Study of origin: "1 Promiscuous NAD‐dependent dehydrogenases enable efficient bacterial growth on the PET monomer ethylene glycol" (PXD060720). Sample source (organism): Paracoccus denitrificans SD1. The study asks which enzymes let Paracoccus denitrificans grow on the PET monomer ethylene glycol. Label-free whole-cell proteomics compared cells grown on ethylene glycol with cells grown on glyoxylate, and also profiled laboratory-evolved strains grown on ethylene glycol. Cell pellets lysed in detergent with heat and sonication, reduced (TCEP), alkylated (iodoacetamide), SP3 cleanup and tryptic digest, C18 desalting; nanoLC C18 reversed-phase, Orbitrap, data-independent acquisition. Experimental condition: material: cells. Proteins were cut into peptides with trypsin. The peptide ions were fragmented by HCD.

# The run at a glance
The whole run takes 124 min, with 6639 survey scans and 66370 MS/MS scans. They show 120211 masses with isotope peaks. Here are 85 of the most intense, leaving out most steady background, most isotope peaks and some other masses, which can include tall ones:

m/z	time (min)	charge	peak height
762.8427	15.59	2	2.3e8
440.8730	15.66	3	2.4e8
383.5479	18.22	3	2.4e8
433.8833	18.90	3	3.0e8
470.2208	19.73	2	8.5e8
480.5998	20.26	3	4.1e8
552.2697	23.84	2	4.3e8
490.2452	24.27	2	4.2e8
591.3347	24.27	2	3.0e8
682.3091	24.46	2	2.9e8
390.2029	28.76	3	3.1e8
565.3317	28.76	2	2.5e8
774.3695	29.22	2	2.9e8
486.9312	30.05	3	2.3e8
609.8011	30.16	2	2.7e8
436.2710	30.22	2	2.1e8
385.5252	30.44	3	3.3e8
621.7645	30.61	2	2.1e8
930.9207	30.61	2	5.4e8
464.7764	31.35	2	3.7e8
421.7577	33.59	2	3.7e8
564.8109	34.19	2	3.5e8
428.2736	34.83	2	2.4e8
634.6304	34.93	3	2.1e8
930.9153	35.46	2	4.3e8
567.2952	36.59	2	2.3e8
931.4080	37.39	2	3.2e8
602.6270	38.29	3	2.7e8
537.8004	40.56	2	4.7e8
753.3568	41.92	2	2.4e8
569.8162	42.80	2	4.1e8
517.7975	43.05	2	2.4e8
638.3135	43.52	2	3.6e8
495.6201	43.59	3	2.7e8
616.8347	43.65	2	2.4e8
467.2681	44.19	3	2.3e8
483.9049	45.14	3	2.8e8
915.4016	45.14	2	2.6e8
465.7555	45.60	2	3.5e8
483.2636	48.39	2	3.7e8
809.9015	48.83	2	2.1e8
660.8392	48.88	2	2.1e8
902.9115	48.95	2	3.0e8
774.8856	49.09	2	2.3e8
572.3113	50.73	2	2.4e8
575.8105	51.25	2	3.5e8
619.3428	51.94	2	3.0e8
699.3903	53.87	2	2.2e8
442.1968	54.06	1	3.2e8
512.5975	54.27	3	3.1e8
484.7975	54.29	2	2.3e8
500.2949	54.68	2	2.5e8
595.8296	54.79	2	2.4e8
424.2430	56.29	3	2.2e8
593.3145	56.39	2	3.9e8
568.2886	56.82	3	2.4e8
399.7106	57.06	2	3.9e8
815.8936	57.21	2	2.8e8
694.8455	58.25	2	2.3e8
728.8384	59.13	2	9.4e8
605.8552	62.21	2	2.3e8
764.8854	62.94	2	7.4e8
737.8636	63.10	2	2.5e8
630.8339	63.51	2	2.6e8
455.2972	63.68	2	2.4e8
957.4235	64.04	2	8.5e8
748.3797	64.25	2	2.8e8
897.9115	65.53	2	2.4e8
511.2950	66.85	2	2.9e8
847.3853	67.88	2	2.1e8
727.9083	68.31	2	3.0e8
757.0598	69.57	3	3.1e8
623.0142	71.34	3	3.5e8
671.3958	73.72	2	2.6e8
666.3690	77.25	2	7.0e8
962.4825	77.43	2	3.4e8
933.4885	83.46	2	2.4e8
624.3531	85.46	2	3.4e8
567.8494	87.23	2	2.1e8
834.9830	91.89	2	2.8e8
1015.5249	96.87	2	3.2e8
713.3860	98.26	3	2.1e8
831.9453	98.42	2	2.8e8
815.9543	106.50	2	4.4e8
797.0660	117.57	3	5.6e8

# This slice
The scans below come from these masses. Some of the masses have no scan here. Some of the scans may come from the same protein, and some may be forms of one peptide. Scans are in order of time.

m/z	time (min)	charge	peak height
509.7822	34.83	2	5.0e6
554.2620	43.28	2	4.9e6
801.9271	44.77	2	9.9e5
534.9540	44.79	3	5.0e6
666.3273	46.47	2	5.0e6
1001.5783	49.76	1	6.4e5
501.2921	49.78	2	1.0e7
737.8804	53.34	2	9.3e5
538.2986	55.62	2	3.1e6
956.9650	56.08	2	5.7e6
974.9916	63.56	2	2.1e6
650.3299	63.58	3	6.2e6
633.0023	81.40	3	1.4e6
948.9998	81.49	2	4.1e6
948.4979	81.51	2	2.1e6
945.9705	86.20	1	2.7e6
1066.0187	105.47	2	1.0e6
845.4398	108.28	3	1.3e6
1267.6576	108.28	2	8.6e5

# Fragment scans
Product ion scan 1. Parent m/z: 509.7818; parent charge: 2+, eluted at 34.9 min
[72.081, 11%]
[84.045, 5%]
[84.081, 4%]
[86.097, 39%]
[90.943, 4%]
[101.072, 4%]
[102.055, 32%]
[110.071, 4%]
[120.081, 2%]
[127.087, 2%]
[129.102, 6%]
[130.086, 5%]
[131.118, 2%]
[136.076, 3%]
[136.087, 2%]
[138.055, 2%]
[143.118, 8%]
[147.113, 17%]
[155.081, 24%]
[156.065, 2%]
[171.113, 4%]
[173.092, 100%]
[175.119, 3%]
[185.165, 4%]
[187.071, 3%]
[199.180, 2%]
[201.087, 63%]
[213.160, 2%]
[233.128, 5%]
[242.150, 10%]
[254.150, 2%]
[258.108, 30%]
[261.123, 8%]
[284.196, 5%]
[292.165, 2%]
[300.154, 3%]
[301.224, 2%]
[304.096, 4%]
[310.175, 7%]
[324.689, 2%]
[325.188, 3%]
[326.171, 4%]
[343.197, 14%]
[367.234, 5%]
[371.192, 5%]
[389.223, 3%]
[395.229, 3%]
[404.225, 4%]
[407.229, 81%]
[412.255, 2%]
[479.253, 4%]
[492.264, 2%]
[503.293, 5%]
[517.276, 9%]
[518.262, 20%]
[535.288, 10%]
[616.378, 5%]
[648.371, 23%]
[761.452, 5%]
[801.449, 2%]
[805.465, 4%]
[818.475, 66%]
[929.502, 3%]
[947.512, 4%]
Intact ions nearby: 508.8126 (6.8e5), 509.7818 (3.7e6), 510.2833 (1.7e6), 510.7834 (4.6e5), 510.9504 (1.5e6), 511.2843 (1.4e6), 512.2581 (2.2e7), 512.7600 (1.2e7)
Hits:
1. AEGLIQPYK (99%)
Peaks accounted for:
ion	m/z
immonium E-H2O	84.05
immonium K-NH3	84.08
immonium L/I	86.10
immonium Q	101.07
immonium E	102.06
y1-H2O	129.10
y1-NH3	130.09
immonium Y	136.08
GL-CO internal	143.12
y1	147.11
GL internal	171.11
a2	173.09
EG internal	187.07
b2	201.09
PY-CO internal	233.13
IQ internal	242.15
b3	258.11
PY internal	261.12
GLI internal	284.20
y2-H2O	292.17
EGL internal	300.15
y2	310.18
y5++	324.69
a4	343.20
b4	371.19
y3	407.23
GLIQ internal	412.26
y4-H2O	517.28
y4-NH3	518.26
y4	535.29
y5	648.37
y6	761.45
y7-NH3	801.45
y7	818.48
y8-H2O	929.50
y8	947.51

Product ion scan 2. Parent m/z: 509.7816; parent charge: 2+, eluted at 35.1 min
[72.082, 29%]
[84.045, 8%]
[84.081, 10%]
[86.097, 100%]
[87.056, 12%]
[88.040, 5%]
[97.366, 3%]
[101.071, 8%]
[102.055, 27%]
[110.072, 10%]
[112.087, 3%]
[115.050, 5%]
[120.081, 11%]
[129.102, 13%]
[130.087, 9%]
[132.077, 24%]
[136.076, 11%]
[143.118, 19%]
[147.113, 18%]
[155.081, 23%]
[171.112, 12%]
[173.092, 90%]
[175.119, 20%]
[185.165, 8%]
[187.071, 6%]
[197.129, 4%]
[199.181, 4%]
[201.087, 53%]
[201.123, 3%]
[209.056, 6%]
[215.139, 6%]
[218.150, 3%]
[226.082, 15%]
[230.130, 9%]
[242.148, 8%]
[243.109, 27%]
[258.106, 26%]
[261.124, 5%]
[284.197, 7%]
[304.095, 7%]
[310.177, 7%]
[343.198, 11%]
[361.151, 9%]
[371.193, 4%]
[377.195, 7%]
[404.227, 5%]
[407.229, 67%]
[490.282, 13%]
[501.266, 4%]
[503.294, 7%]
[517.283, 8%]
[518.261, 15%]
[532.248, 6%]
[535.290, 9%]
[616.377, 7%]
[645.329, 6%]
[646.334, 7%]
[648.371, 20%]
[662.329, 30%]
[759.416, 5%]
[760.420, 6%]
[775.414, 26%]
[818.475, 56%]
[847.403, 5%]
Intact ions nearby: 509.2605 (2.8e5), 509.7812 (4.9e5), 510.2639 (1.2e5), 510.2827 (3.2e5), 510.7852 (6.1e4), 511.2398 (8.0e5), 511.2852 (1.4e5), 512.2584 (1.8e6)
Same precursor as scan 1 and at about the same time. Recurring here: scan 1's b3, b4, y1, y2, y3, y4, y5 and y7.
Hits:
1. AEGLIQPYK (99%)
Peaks accounted for:
ion	m/z
immonium E-H2O	84.05
immonium K-NH3	84.08
immonium L/I	86.10
immonium Q	101.07
immonium E	102.06
y1-H2O	129.10
y1-NH3	130.09
immonium Y	136.08
GL-CO internal	143.12
y1	147.11
GL internal	171.11
a2	173.09
EG internal	187.07
b2	201.09
IQ internal	242.15
b3	258.11
PY internal	261.12
GLI internal	284.20
y2	310.18
a4	343.20
b4	371.19
y3	407.23
precursor-NH3++	501.27
y4-NH3	518.26
y4	535.29
y5	648.37
y7	818.48

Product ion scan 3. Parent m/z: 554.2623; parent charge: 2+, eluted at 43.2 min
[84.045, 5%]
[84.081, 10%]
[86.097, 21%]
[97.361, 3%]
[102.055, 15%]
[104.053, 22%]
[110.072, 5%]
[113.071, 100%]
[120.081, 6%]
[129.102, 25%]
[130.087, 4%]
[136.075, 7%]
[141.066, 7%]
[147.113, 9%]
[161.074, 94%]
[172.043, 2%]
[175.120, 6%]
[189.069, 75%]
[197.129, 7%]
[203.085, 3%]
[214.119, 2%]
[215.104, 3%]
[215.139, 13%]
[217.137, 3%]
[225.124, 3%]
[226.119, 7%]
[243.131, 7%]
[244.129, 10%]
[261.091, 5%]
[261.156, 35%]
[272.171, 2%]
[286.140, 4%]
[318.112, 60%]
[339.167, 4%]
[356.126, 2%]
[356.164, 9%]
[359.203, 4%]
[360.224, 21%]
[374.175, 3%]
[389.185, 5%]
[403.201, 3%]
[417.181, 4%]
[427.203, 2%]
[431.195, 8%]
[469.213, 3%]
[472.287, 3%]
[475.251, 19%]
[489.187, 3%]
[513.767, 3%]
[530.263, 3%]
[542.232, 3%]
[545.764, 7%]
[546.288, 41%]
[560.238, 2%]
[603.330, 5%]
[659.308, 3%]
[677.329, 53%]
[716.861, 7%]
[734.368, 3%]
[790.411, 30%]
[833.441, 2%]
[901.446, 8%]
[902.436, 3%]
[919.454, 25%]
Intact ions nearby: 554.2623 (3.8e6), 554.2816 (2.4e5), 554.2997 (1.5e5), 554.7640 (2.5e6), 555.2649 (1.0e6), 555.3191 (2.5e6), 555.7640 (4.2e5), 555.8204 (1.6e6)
Hits:
1. GMELMADVNK (99%)
Peaks accounted for:
ion	m/z
immonium E-H2O	84.05
immonium K-NH3	84.08
immonium L/I	86.10
immonium E	102.06
immonium M	104.05
y1-H2O	129.10
y1-NH3	130.09
y1	147.11
a2	161.07
b2	189.07
MA internal	203.09
VN internal	214.12
DV internal	215.10
EL-CO internal	215.14
EL-H2O internal	225.12
EL internal	243.13
y2-NH3	244.13
ME internal	261.09
y2	261.16
ADV internal	286.14
b3	318.11
y6++	339.17
MEL-H2O internal	356.16
y3	360.22
MEL internal	374.18
a4	403.20
MADV internal	417.18
b4	431.20
y4	475.25
y5	546.29
y6	677.33
y7	790.41
y8-H2O	901.45
y8-NH3	902.44
y8	919.45

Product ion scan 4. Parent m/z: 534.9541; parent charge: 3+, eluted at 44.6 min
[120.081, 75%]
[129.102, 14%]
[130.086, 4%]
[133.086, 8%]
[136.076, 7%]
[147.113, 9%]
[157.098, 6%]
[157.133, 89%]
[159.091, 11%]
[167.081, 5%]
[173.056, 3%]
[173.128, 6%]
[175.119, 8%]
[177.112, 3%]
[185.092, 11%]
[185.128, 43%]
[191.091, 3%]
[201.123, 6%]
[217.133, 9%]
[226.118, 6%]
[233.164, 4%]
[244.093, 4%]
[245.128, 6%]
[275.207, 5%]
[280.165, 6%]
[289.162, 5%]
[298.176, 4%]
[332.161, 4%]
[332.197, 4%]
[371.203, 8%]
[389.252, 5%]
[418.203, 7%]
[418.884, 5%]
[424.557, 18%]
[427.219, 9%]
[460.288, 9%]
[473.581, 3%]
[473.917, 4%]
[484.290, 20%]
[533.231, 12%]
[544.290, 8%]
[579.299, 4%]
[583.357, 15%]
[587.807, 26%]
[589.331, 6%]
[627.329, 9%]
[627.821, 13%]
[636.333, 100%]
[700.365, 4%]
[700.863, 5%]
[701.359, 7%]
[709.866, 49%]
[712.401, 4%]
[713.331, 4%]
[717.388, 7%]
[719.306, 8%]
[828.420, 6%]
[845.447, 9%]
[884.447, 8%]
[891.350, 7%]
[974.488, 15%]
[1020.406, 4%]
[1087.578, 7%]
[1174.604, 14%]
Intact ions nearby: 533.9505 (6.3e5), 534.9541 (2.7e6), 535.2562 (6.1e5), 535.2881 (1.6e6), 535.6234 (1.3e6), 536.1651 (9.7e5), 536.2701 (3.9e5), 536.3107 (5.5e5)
Hits:
1. AIFPSLEQQEANKK (99%)
Peaks accounted for:
ion	m/z
immonium F	120.08
y1-H2O	129.10
y1-NH3	130.09
y1	147.11
PS-CO internal	157.10
a2	157.13
PS-H2O internal	167.08
SL-CO internal	173.13
PS internal	185.09
b2	185.13
SL internal	201.12
FP-CO internal	217.13
FP internal	245.13
y2	275.21
PSL-H2O internal	280.17
PSL internal	298.18
FPS internal	332.16
b3	332.20
y3	389.25
y11+++	424.56
PSLE internal	427.22
y4	460.29
y12+++	473.58
y12+++ isotope	473.92
y9++	544.29
y10-NH3++	579.30
y10++	587.81
y5	589.33
y11-H2O++	627.33
y11-NH3++	627.82
y11++	636.33
y6-NH3	700.37
y12-H2O++	700.86
y12-NH3++	701.36
y12++	709.87
y6	717.39
y7-NH3	828.42
y7	845.45
y8	974.49
y9	1087.58
y10	1174.60

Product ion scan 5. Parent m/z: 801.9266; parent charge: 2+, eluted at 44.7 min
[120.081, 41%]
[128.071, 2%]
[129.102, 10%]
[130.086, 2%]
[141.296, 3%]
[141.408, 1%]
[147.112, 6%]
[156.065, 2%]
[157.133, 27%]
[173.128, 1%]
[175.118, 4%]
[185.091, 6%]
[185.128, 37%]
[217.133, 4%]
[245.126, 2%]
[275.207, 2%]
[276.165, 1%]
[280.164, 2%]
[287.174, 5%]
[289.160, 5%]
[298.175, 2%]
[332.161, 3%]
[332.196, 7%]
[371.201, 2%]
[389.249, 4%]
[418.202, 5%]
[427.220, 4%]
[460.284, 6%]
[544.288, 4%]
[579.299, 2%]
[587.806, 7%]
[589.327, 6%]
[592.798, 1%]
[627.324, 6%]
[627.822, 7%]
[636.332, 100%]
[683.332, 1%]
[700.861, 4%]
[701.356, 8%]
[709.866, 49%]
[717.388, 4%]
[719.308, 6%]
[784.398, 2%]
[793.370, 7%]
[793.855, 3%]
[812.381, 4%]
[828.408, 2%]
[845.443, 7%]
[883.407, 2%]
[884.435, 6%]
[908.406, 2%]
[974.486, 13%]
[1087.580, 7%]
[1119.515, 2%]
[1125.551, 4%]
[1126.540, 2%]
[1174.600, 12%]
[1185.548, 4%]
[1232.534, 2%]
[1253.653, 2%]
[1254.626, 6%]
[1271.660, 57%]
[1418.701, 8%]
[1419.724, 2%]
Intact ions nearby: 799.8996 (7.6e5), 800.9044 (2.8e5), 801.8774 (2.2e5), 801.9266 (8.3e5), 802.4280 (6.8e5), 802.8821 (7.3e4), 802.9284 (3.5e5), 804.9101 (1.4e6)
The same neutral mass as scan 4, at another charge and at about the same time. Recurring here: scan 4's y7, y8, y9, y9++, y10, y10++, y11++ and y12++.
Hits:
1. AIFPSLEQQEANKK (99%)
Peaks accounted for:
ion	m/z
immonium F	120.08
y1-H2O	129.10
y1-NH3	130.09
y1	147.11
a2	157.13
PS internal	185.09
b2	185.13
FP-CO internal	217.13
FP internal	245.13
y2	275.21
PSL-H2O internal	280.16
PSL internal	298.18
FPS internal	332.16
b3	332.20
y3	389.25
PSLE internal	427.22
y4	460.28
y9++	544.29
y10-NH3++	579.30
y10++	587.81
y5	589.33
y11-H2O++	627.32
y11-NH3++	627.82
y11++	636.33
PSLEQQ internal	683.33
y12-H2O++	700.86
y12-NH3++	701.36
y12++	709.87
y6	717.39
y7-NH3	828.41
y7	845.44
y8	974.49
y9	1087.58
b10-H2O	1125.55
b10-NH3	1126.54
y10	1174.60
y11-H2O	1253.65
y11-NH3	1254.63
y11	1271.66
y12	1418.70

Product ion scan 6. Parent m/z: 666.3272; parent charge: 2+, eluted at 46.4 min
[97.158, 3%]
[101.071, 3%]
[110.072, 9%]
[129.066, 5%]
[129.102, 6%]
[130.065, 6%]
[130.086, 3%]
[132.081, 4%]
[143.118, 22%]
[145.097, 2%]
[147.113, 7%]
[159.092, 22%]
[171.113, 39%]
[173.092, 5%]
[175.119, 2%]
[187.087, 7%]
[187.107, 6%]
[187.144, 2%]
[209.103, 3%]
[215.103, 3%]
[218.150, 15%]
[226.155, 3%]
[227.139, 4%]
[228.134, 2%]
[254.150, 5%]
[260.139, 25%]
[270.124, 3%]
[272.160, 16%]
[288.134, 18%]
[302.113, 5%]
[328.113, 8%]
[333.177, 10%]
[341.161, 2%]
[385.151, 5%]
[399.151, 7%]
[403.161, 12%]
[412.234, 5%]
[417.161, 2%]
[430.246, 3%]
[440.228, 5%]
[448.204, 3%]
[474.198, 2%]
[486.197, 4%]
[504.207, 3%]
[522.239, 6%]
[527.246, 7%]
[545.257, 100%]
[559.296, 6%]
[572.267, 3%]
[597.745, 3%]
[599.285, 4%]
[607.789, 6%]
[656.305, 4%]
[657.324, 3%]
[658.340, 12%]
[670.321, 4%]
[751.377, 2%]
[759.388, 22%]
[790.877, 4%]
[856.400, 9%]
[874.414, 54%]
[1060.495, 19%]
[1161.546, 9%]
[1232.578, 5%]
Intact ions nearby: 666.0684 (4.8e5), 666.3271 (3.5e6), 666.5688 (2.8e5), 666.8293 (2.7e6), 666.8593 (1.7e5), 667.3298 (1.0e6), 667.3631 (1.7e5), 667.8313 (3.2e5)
Hits:
1. VATWDTIPDDAK (99%)
Peaks accounted for:
ion	m/z
y1-H2O	129.10
y1-NH3	130.09
a2	143.12
AT-CO internal	145.10
y1	147.11
immonium W	159.09
b2	171.11
AT internal	173.09
y2	218.15
b3-H2O	254.15
TW-CO internal	260.14
TW-H2O internal	270.12
b3	272.16
TW internal	288.13
WD internal	302.11
PDD internal	328.11
y3	333.18
TWD-H2O internal	385.15
PDDA internal	399.15
TWD internal	403.16
b4-H2O	440.23
y4	448.20
ATWD internal	474.20
TWDT internal	504.21
y9-NH3++	522.24
y5-H2O	527.25
y5	545.26
y10-H2O++	572.27
y11-H2O++	607.79
b6-H2O	656.31
precursor-H2O++	657.32
y6	658.34
y7	759.39
y8-H2O	856.40
y8	874.41
y9	1060.50
y10	1161.55
y11	1232.58

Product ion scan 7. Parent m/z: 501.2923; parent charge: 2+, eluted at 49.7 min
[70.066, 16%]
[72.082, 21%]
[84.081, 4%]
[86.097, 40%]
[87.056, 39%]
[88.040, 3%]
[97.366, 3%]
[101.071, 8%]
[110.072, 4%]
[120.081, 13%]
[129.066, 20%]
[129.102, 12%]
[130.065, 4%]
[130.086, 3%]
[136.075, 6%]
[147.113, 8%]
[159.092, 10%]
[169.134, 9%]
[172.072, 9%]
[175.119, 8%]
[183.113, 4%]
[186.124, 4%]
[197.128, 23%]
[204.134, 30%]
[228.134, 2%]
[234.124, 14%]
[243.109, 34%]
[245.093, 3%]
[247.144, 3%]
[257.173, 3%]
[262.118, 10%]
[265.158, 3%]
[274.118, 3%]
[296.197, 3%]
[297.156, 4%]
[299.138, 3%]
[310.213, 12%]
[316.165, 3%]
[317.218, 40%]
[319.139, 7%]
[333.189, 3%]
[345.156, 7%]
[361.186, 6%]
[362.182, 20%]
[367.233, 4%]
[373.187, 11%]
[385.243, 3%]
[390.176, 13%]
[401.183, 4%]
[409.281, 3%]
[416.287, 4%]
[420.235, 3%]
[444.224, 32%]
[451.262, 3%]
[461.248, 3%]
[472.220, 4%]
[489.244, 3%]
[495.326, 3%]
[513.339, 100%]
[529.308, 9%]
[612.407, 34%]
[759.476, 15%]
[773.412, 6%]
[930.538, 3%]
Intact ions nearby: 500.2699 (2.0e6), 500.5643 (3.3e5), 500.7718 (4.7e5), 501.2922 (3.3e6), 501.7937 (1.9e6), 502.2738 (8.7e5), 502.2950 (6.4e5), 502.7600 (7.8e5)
Hits:
1. AGNFVPVIGK (99%)
Peaks accounted for:
ion	m/z
immonium P	70.07
immonium V	72.08
immonium K-NH3	84.08
immonium L/I	86.10
immonium N	87.06
a2	101.07
immonium F	120.08
b2	129.07
y1-H2O	129.10
y1-NH3	130.09
y1	147.11
VP-CO internal	169.13
GN internal	172.07
y2-H2O	186.12
VP internal	197.13
y2	204.13
NF-CO internal	234.12
b3	243.11
FV internal	247.14
y5++	257.17
NF internal	262.12
VPV internal	296.20
PVI internal	310.21
y3	317.22
GNF internal	319.14
NFV internal	361.19
a4	362.18
PVIG internal	367.23
b4	390.18
VPVI internal	409.28
y4	416.29
a5	461.25
b5-NH3	472.22
b5	489.24
y5	513.34
y6	612.41
y7	759.48
y9	930.54

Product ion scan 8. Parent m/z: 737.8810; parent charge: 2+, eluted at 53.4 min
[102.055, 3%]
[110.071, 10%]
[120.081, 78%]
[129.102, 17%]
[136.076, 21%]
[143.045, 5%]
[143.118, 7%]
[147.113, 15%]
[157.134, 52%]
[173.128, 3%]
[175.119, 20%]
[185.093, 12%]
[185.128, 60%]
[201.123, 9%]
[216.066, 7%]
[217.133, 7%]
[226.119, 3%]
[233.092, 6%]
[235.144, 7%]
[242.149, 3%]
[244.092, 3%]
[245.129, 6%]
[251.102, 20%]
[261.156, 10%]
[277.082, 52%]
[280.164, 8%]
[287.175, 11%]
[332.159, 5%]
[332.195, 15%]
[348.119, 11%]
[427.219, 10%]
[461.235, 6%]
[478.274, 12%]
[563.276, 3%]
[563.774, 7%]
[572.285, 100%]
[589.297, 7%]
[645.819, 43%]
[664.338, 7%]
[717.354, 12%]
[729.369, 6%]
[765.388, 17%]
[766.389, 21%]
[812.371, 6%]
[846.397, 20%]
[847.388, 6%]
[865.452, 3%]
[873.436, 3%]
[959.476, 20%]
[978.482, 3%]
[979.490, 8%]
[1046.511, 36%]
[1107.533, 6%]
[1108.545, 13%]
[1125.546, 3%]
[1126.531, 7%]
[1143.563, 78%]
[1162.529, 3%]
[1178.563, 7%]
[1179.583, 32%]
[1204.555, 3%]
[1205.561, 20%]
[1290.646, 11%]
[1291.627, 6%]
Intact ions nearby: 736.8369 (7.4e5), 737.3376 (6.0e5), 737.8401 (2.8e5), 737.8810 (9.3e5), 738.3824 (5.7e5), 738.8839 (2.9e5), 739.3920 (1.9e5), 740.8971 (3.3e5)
Relative to scan 5, this peptide measures about 128.09 Da lighter. Shared peaks include scan 5's b2, b3 and y1. Shifted by that mass: that scan's y3 to 261.16 (y2 here), y5 to 461.24 (y4 here), y6 to 589.30 (y5 here), y7 to 717.35 (y6 here), y8 to 846.40 (y7 here).
Hits:
1. AIFPSLEQQEANK (99%)
Peaks accounted for:
ion	m/z
immonium E	102.06
immonium F	120.08
y1-H2O	129.10
y1	147.11
a2	157.13
SL-CO internal	173.13
PS internal	185.09
b2	185.13
SL internal	201.12
FP-CO internal	217.13
FP internal	245.13
y2	261.16
FPS internal	332.16
b3	332.20
PSLE internal	427.22
y4	461.24
y10-H2O++	563.28
y10-NH3++	563.77
y10++	572.29
y5	589.30
y11++	645.82
y6	717.35
precursor-NH3++	729.37
y7	846.40
y8	959.48
y9	1046.51
b10-H2O	1125.55
b10-NH3	1126.53
b10	1143.56
y11	1290.65

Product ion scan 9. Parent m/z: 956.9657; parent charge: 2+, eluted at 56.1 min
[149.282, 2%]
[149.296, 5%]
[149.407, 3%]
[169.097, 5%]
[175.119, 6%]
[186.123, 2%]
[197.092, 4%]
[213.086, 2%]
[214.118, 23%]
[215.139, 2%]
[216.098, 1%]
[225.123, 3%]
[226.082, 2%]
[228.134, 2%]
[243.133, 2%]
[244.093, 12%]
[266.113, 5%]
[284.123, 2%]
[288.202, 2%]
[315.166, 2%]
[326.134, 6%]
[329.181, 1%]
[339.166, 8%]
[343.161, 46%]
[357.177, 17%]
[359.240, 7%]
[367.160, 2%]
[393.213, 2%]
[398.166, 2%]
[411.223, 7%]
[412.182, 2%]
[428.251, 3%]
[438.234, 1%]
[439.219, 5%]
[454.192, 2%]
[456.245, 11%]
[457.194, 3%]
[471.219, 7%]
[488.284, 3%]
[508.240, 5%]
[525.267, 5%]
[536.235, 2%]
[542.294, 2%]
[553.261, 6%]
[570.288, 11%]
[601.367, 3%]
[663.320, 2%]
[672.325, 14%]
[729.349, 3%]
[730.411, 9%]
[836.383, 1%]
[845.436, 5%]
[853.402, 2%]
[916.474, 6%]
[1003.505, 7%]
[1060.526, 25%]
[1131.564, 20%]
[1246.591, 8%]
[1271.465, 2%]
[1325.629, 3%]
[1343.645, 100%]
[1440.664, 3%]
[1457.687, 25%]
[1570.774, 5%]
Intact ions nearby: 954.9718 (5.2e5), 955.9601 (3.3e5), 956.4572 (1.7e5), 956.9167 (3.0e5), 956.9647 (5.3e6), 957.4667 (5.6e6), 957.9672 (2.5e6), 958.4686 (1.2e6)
Hits:
1. VNELNPDAGSADELEAIR (99%)
Peaks accounted for:
ion	m/z
y1	175.12
a2	186.12
b2-NH3	197.09
PD internal	213.09
b2	214.12
EL-CO internal	215.14
AGS internal	216.10
EL-H2O internal	225.12
NE-H2O internal	226.08
LN internal	228.13
EL internal	243.13
NE internal	244.09
PDA internal	284.12
y2	288.20
a3	315.17
b3-NH3	326.13
NEL-H2O internal	339.17
b3	343.16
NEL internal	357.18
y3	359.24
NPDA internal	398.17
a4	428.25
b4-H2O	438.23
b4-NH3	439.22
b4	456.25
NELN internal	471.22
y4	488.28
a5	542.29
b5-NH3	553.26
b5	570.29
y5	601.37
y13-H2O++	663.32
y13++	672.33
y14++	729.35
y6	730.41
b8-NH3	836.38
y7	845.44
b8	853.40
y8	916.47
y9	1003.51
y10	1060.53
y11	1131.56
y12	1246.59
y13-H2O	1325.63
y13	1343.65
y14-NH3	1440.66
y14	1457.69
y15	1570.77

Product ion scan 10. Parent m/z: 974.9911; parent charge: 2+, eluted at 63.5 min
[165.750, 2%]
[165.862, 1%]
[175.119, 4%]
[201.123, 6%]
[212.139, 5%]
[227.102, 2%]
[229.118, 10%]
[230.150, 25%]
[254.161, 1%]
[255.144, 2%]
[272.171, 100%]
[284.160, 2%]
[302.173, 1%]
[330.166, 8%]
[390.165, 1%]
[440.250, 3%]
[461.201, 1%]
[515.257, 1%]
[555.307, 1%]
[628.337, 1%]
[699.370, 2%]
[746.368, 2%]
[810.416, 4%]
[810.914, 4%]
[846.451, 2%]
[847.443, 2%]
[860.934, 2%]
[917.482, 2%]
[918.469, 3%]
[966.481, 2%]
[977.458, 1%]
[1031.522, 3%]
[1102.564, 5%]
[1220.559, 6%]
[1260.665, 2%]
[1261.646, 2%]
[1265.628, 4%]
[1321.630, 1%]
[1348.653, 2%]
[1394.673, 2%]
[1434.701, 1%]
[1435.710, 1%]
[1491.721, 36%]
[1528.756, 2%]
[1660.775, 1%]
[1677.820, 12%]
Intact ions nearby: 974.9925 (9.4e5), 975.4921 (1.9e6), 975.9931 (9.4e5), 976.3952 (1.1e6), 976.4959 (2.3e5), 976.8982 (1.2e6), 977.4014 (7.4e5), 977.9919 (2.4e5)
Hits:
1. DLTKPEYANAFALAGDPR (99%)
Peaks accounted for:
ion	m/z
y1	175.12
a2	201.12
TK-H2O internal	212.14
PE internal	227.10
b2	229.12
TK internal	230.15
y2-H2O	254.16
y2-NH3	255.14
y2	272.17
a3	302.17
b3	330.17
PEY internal	390.17
b4-H2O	440.25
PEYA internal	461.20
y5	515.26
b5	555.31
y6	628.34
y7	699.37
y14++	746.37
y15++	810.42
y15++ isotope	810.91
y8	846.45
y16++	860.93
y9	917.48
b8	918.47
precursor-NH3++	966.48
y10	1031.52
y11	1102.56
y12	1265.63
b12	1321.63
y13	1394.67
b13	1434.70
b13 isotope	1435.71
y14	1491.72
b16-NH3	1660.78
b16	1677.82

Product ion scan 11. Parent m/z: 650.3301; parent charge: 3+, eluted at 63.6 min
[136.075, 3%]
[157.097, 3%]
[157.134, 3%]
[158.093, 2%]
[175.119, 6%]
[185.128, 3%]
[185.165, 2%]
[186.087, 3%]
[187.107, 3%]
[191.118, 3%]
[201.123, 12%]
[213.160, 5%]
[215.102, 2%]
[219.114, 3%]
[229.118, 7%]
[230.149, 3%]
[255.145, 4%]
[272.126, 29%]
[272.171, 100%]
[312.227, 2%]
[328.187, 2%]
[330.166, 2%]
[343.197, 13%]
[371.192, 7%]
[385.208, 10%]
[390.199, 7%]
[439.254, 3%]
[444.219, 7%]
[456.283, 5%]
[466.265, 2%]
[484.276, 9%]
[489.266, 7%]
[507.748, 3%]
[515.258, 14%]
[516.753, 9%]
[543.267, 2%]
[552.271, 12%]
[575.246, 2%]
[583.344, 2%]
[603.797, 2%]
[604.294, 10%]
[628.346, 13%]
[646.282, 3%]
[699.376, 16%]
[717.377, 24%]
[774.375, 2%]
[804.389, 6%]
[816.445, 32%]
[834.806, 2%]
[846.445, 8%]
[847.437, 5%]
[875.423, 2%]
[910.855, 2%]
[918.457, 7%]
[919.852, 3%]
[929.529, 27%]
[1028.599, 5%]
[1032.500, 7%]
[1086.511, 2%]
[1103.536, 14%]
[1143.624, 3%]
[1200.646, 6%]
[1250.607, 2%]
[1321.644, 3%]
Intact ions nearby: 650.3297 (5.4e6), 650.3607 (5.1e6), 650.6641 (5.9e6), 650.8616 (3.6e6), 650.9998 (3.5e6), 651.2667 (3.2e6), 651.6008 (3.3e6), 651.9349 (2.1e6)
The same neutral mass as scan 10, in a different charge state and at about the same time. Shared peaks include that scan's b8, b12, y1, y2, y5, y6, y7 and y8.
Hits:
1. DLTKPEYANAFALAGDPR (99%)
Peaks accounted for:
ion	m/z
immonium Y	136.08
AL-CO internal	157.13
y1-NH3	158.09
y1	175.12
AL internal	185.13
AN internal	186.09
AF-CO internal	191.12
a2	201.12
AF internal	219.11
b2	229.12
TK internal	230.15
y2-NH3	255.15
y2	272.17
b3	330.17
y4	444.22
b9-H2O++	507.75
y5	515.26
b9++	516.75
b10-H2O++	543.27
b10++	552.27
PEYAN internal	575.25
y6	628.35
PEYANA internal	646.28
y7	699.38
y8	846.45
b8	918.46
b9	1032.50
b10-NH3	1086.51
b10	1103.54
b11	1250.61
b12	1321.64

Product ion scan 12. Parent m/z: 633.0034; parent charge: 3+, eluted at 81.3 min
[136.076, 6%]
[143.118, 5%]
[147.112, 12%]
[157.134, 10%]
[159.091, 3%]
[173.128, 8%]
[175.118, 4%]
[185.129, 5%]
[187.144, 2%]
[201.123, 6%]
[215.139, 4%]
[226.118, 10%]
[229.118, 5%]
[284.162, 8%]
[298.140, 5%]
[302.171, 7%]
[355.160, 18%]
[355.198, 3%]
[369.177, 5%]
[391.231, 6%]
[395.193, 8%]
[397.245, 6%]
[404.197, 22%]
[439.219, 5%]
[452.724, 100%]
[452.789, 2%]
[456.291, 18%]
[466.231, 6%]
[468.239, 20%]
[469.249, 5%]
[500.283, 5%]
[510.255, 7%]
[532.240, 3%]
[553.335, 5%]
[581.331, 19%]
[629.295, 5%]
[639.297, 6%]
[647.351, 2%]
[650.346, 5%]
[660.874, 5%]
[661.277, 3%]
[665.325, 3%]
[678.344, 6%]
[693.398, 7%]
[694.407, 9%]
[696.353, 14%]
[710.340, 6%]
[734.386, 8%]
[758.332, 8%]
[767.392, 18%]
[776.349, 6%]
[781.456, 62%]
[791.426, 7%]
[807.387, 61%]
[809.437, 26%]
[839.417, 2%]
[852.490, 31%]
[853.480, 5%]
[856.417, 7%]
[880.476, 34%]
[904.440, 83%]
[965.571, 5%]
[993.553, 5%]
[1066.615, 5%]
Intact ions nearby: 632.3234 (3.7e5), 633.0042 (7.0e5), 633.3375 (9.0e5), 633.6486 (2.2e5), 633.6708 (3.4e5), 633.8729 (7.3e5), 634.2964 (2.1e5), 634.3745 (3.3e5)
Hits:
1. IPQELLDALPPAEAYEK (99%)
Peaks accounted for:
ion	m/z
immonium Y	136.08
y1	147.11
AL-CO internal	157.13
AL internal	185.13
PQ internal	226.12
LD internal	229.12
PAE internal	298.14
PQE internal	355.16
PAEA internal	369.18
y7-H2O++	395.19
y7++	404.20
y3	439.22
y8++	452.72
PPAEA internal	466.23
b4	468.24
y4	510.26
PAEAY internal	532.24
a5	553.34
b5	581.33
PPAEAY internal	629.30
y5	639.30
PAEAYE internal	661.28
b6	694.41
PQELLD internal	696.35
y6	710.34
b7-H2O	791.43
y7	807.39
b7	809.44
b8	880.48
y8	904.44
b9	993.55
Probably mixed in: SLTLAPLDPLAR (2+, m/z 633.87): y1 175.12, b2 201.12, b3 302.17, y4 456.29, y7 781.46, y8 852.49, y9 965.57

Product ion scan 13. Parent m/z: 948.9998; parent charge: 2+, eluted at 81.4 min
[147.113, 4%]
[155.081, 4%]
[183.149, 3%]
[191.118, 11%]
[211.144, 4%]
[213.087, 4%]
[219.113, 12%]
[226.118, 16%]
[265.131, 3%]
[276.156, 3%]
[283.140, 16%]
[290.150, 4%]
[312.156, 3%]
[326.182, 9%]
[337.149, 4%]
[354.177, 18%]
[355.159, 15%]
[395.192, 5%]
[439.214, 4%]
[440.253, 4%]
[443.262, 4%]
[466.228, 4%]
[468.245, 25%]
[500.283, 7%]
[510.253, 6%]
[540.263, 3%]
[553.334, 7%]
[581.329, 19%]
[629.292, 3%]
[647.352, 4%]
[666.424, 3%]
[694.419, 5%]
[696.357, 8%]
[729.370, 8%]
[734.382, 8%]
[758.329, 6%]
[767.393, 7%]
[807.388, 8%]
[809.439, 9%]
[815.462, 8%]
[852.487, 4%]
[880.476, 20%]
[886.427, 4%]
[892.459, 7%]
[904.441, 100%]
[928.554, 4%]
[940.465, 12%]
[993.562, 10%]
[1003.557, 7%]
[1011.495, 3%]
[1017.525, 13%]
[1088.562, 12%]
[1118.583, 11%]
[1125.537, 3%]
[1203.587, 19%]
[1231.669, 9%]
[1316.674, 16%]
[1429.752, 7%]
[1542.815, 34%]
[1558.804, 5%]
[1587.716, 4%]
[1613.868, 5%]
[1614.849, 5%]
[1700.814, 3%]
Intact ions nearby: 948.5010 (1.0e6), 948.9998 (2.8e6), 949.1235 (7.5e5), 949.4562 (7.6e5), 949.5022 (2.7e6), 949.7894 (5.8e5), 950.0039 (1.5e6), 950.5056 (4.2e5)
Same neutral mass as scan 12, in a different charge state and at about the same time. Shared peaks include that scan's b7, b8, b9, y1, y3, y4, y7 and y8.
Hits:
1. IPQELLDALPPAEAYEK (99%)
Peaks accounted for:
ion	m/z
y1	147.11
a2	183.15
b2	211.14
PQ internal	226.12
y2	276.16
PQE-H2O internal	337.15
PQE internal	355.16
PPAE internal	395.19
y3	439.21
a4	440.25
PPAEA internal	466.23
b4	468.25
y4	510.25
a5	553.33
b5	581.33
PPAEAY internal	629.29
b6	694.42
PQELLD internal	696.36
y7	807.39
b7	809.44
a8	852.49
b8	880.48
y8-H2O	886.43
y16++	892.46
y8	904.44
b9	993.56
y9	1017.53
y10	1088.56
y11	1203.59
y12	1316.67
y13	1429.75
y14	1558.80
Probably mixed in: GPQAPDVIDVGLSFGPQAK (2+, m/z 948.50): b2 155.08, b3 283.14, b4 354.18, y4 443.26, y5 500.28, y6 647.35, y7 734.38, y10 1003.56, y11 1118.58, y12 1231.67, y15 1542.82

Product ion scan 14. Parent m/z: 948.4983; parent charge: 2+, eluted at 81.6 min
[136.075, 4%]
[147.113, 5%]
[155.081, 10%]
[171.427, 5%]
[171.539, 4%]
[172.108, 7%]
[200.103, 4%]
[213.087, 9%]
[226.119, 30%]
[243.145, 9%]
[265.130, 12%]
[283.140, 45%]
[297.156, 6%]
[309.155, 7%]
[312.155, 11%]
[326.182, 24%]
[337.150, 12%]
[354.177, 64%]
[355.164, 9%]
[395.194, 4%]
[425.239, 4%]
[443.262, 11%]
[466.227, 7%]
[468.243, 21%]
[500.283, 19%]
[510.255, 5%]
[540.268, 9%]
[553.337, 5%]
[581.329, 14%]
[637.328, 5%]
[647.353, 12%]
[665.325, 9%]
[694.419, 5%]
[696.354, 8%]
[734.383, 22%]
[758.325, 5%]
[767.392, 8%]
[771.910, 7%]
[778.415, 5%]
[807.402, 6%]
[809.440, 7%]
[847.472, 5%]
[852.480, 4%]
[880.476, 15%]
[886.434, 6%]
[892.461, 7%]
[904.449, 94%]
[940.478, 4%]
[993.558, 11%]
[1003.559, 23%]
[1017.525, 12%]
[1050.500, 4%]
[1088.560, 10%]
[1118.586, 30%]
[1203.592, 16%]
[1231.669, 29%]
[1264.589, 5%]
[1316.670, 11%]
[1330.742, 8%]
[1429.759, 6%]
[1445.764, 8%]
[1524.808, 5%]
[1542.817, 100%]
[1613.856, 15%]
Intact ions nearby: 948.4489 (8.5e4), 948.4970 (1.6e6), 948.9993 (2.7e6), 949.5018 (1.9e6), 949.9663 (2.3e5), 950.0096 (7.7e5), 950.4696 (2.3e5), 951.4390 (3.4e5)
Hits:
1. GPQAPDVIDVGLSFGPQAK (99%)
Peaks accounted for:
ion	m/z
y1	147.11
b2	155.08
QA-CO internal	172.11
QA internal	200.10
PD internal	213.09
PQ internal	226.12
b3-H2O	265.13
b3	283.14
PQA internal	297.16
PDV internal	312.16
a4	326.18
b4-NH3	337.15
b4	354.18
PDVI internal	425.24
y4	443.26
y5	500.28
PDVID internal	540.27
a7	637.33
y6	647.35
b7	665.33
y7	734.38
y15++	771.91
b8	778.42
y8	847.47
y10	1003.56
y11	1118.59
y12	1231.67
y13	1330.74
y14	1445.76
y15-H2O	1524.81
y15	1542.82
y16	1613.86
Probably mixed in: IPQELLDALPPAEAYEK (2+, m/z 949.00): b4 468.24, y4 510.26, b5 581.33, b7 809.44, b8 880.48, b9 993.56, y9 1017.53, y10 1088.56, y11 1203.59, y12 1316.67, y13 1429.76

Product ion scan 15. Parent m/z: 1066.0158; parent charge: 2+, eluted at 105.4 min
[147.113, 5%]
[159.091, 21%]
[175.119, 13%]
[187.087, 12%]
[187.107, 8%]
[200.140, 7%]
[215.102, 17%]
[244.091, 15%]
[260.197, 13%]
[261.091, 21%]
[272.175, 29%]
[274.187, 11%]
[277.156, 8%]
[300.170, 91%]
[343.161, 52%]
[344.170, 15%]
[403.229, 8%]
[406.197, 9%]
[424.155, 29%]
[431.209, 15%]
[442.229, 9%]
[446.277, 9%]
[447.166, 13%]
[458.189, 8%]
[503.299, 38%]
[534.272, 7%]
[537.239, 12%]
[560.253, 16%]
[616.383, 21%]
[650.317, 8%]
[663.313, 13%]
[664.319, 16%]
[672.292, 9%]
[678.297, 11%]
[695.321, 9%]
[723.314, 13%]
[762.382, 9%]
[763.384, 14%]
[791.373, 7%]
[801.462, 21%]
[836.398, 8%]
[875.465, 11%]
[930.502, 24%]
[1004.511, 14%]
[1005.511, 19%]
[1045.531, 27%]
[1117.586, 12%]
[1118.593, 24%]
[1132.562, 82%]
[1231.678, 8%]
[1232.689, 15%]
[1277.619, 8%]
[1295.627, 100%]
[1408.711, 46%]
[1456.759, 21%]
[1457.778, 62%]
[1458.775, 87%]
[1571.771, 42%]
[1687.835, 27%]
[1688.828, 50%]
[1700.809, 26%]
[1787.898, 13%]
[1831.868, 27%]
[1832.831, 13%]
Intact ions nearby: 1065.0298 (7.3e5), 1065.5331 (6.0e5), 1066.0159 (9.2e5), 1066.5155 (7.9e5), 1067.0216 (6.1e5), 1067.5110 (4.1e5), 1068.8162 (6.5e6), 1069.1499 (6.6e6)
Hits:
1. LWMEYLYSDEGQLGWLK (99%)
Peaks accounted for:
ion	m/z
y1	147.11
immonium W	159.09
y2	260.20
ME internal	261.09
a2	272.18
YL internal	277.16
b2	300.17
EYL internal	406.20
MEY internal	424.16
b3	431.21
y3	446.28
WME internal	447.17
y4	503.30
MEYL internal	537.24
b4	560.25
y5	616.38
a5	695.32
b5	723.31
y7	801.46
b6	836.40
y8	930.50
y9	1045.53
y10	1132.56
y11-H2O	1277.62
y11	1295.63
y12	1408.71
y13	1571.77
y14	1700.81
y15	1831.87
Probably mixed in: VDQVDDPELLELVEMEVR (2+, m/z 1064.53): y1 175.12, b2 215.10, y2 274.19, b3 343.16, y3 403.23, b4 442.23, y4 534.27, y5 663.31, y6 762.38, y7 875.47, y8 1004.51, y9 1117.59

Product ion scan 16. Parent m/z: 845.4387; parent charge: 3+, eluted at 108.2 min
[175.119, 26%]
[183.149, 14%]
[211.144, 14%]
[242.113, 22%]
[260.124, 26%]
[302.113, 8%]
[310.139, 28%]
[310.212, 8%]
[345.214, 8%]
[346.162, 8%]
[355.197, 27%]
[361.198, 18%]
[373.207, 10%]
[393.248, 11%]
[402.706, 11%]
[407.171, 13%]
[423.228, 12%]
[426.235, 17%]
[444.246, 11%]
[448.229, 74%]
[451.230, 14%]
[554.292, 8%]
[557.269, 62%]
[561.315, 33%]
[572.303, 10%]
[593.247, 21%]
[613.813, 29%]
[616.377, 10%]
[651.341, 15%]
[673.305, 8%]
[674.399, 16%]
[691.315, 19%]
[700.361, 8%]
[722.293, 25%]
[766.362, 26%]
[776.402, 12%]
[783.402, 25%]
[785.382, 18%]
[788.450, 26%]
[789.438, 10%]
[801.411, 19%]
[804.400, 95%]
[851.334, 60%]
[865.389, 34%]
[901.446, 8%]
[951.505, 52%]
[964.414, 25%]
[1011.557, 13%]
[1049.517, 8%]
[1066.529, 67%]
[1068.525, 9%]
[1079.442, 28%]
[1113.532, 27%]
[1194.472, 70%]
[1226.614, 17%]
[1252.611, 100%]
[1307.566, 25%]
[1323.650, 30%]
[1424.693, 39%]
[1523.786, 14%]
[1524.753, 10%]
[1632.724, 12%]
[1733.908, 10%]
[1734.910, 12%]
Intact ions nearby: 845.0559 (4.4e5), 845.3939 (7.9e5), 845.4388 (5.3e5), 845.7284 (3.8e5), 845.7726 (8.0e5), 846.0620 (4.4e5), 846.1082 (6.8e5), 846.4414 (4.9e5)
Hits:
1. SATIAQGATPIVTAWDYNLLSWR (99%)
Peaks accounted for:
ion	m/z
y1	175.12
PI-CO internal	183.15
PI internal	211.14
b3-H2O	242.11
b3	260.12
WD internal	302.11
PIV internal	310.21
a4	345.21
b4-H2O	355.20
y2	361.20
b4	373.21
b5-H2O	426.24
b5	444.25
y3	448.23
b6-H2O	554.29
y4	561.32
b6	572.30
y5	674.40
b8	700.36
b9-H2O	783.40
y6	788.45
b9	801.41
y7	951.51
b11	1011.56
y8-NH3	1049.52
y8	1066.53
y9	1252.61
y10	1323.65
y11	1424.69
y14	1733.91
y14 isotope	1734.91

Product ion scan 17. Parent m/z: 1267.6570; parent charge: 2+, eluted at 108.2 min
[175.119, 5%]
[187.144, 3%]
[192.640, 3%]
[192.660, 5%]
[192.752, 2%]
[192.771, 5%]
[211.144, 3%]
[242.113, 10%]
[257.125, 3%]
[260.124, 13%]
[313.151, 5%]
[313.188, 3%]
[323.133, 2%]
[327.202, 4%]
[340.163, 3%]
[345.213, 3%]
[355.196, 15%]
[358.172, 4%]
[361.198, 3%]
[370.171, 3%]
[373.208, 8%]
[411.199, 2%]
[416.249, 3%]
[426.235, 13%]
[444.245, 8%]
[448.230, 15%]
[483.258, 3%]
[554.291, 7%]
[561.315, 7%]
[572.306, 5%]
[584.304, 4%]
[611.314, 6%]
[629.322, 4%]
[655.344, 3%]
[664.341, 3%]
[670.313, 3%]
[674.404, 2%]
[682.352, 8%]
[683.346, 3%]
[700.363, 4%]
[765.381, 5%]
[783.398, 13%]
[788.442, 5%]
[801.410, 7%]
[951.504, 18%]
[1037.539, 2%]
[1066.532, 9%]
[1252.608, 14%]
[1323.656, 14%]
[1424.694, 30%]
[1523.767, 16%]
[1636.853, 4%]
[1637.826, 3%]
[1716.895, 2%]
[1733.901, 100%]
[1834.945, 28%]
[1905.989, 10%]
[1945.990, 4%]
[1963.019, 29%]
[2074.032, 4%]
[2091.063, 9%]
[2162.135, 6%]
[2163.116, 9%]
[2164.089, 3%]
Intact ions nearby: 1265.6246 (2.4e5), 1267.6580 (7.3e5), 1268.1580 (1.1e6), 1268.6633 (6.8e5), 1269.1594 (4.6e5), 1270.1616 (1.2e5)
Same neutral mass as scan 16, in a different charge state and at about the same time. Recurring here: scan 16's y5, y6, y7, y8, y9, y10, y11 and y14.
Hits:
1. SATIAQGATPIVTAWDYNLLSWR (99%)
Peaks accounted for:
ion	m/z
y1	175.12
PI internal	211.14
b3-H2O	242.11
AQG internal	257.13
b3	260.12
IAQ internal	313.19
a4	345.21
b4-H2O	355.20
QGAT internal	358.17
y2	361.20
b4	373.21
a5	416.25
b5-H2O	426.24
b5	444.25
y3	448.23
b6-H2O	554.29
y4	561.32
b6	572.31
b7-H2O	611.31
b7	629.32
y5	674.40
b8-H2O	682.35
b8	700.36
b9-H2O	783.40
y6	788.44
b9	801.41
y7	951.50
y8	1066.53
y9	1252.61
y10	1323.66
y11	1424.69
y12	1523.77
y13	1636.85
y14	1733.90
y15	1834.95
y16	1905.99
y17-NH3	1945.99
y17	1963.02
y18-NH3	2074.03
y18	2091.06

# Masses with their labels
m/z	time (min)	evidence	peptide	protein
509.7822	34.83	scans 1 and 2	AEGLIQPYK	Extracellular solute-binding protein, family 1 (A1B097)
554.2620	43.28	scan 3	GMELMADVNK	Extracellular solute-binding protein, family 1 (A1B097)
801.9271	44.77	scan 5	AIFPSLEQQEANKK	Extracellular solute-binding protein, family 1 (A1B097)
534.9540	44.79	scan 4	AIFPSLEQQEANKK	Extracellular solute-binding protein, family 1 (A1B097)
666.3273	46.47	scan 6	VATWDTIPDDAK	Extracellular solute-binding protein, family 1 (A1B097)
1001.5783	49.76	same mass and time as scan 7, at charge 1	AGNFVPVIGK	Extracellular solute-binding protein, family 1 (A1B097)
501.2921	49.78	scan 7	AGNFVPVIGK	Extracellular solute-binding protein, family 1 (A1B097)
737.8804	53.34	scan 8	AIFPSLEQQEANK	Extracellular solute-binding protein, family 1 (A1B097)
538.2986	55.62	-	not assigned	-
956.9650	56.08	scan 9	VNELNPDAGSADELEAIR	Extracellular solute-binding protein, family 1 (A1B097)
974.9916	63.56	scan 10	DLTKPEYANAFALAGDPR	Extracellular solute-binding protein, family 1 (A1B097)
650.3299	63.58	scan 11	DLTKPEYANAFALAGDPR	Extracellular solute-binding protein, family 1 (A1B097)
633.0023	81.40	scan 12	IPQELLDALPPAEAYEK	Extracellular solute-binding protein, family 1 (A1B097)
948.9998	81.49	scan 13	IPQELLDALPPAEAYEK	Extracellular solute-binding protein, family 1 (A1B097)
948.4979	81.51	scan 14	GPQAPDVIDVGLSFGPQAK	Extracellular solute-binding protein, family 1 (A1B097)
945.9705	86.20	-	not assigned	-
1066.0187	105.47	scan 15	LWMEYLYSDEGQLGWLK	Extracellular solute-binding protein, family 1 (A1B097)
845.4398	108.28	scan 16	SATIAQGATPIVTAWDYNLLSWR	Extracellular solute-binding protein, family 1 (A1B097)
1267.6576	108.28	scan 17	SATIAQGATPIVTAWDYNLLSWR	Extracellular solute-binding protein, family 1 (A1B097)

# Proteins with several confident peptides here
- Scans 1, 2, 3, 4, 5, 6, 7, 8, 9, 10, 11, 12, 13, 14, 15, 16 and 17: 12 peptides of Extracellular solute-binding protein, family 1 (Pden_0829, A1B097). These scans cover residues 68-85, 92-131, 163-180, 208-250, 289-305 and 322-352 of its 368 residues.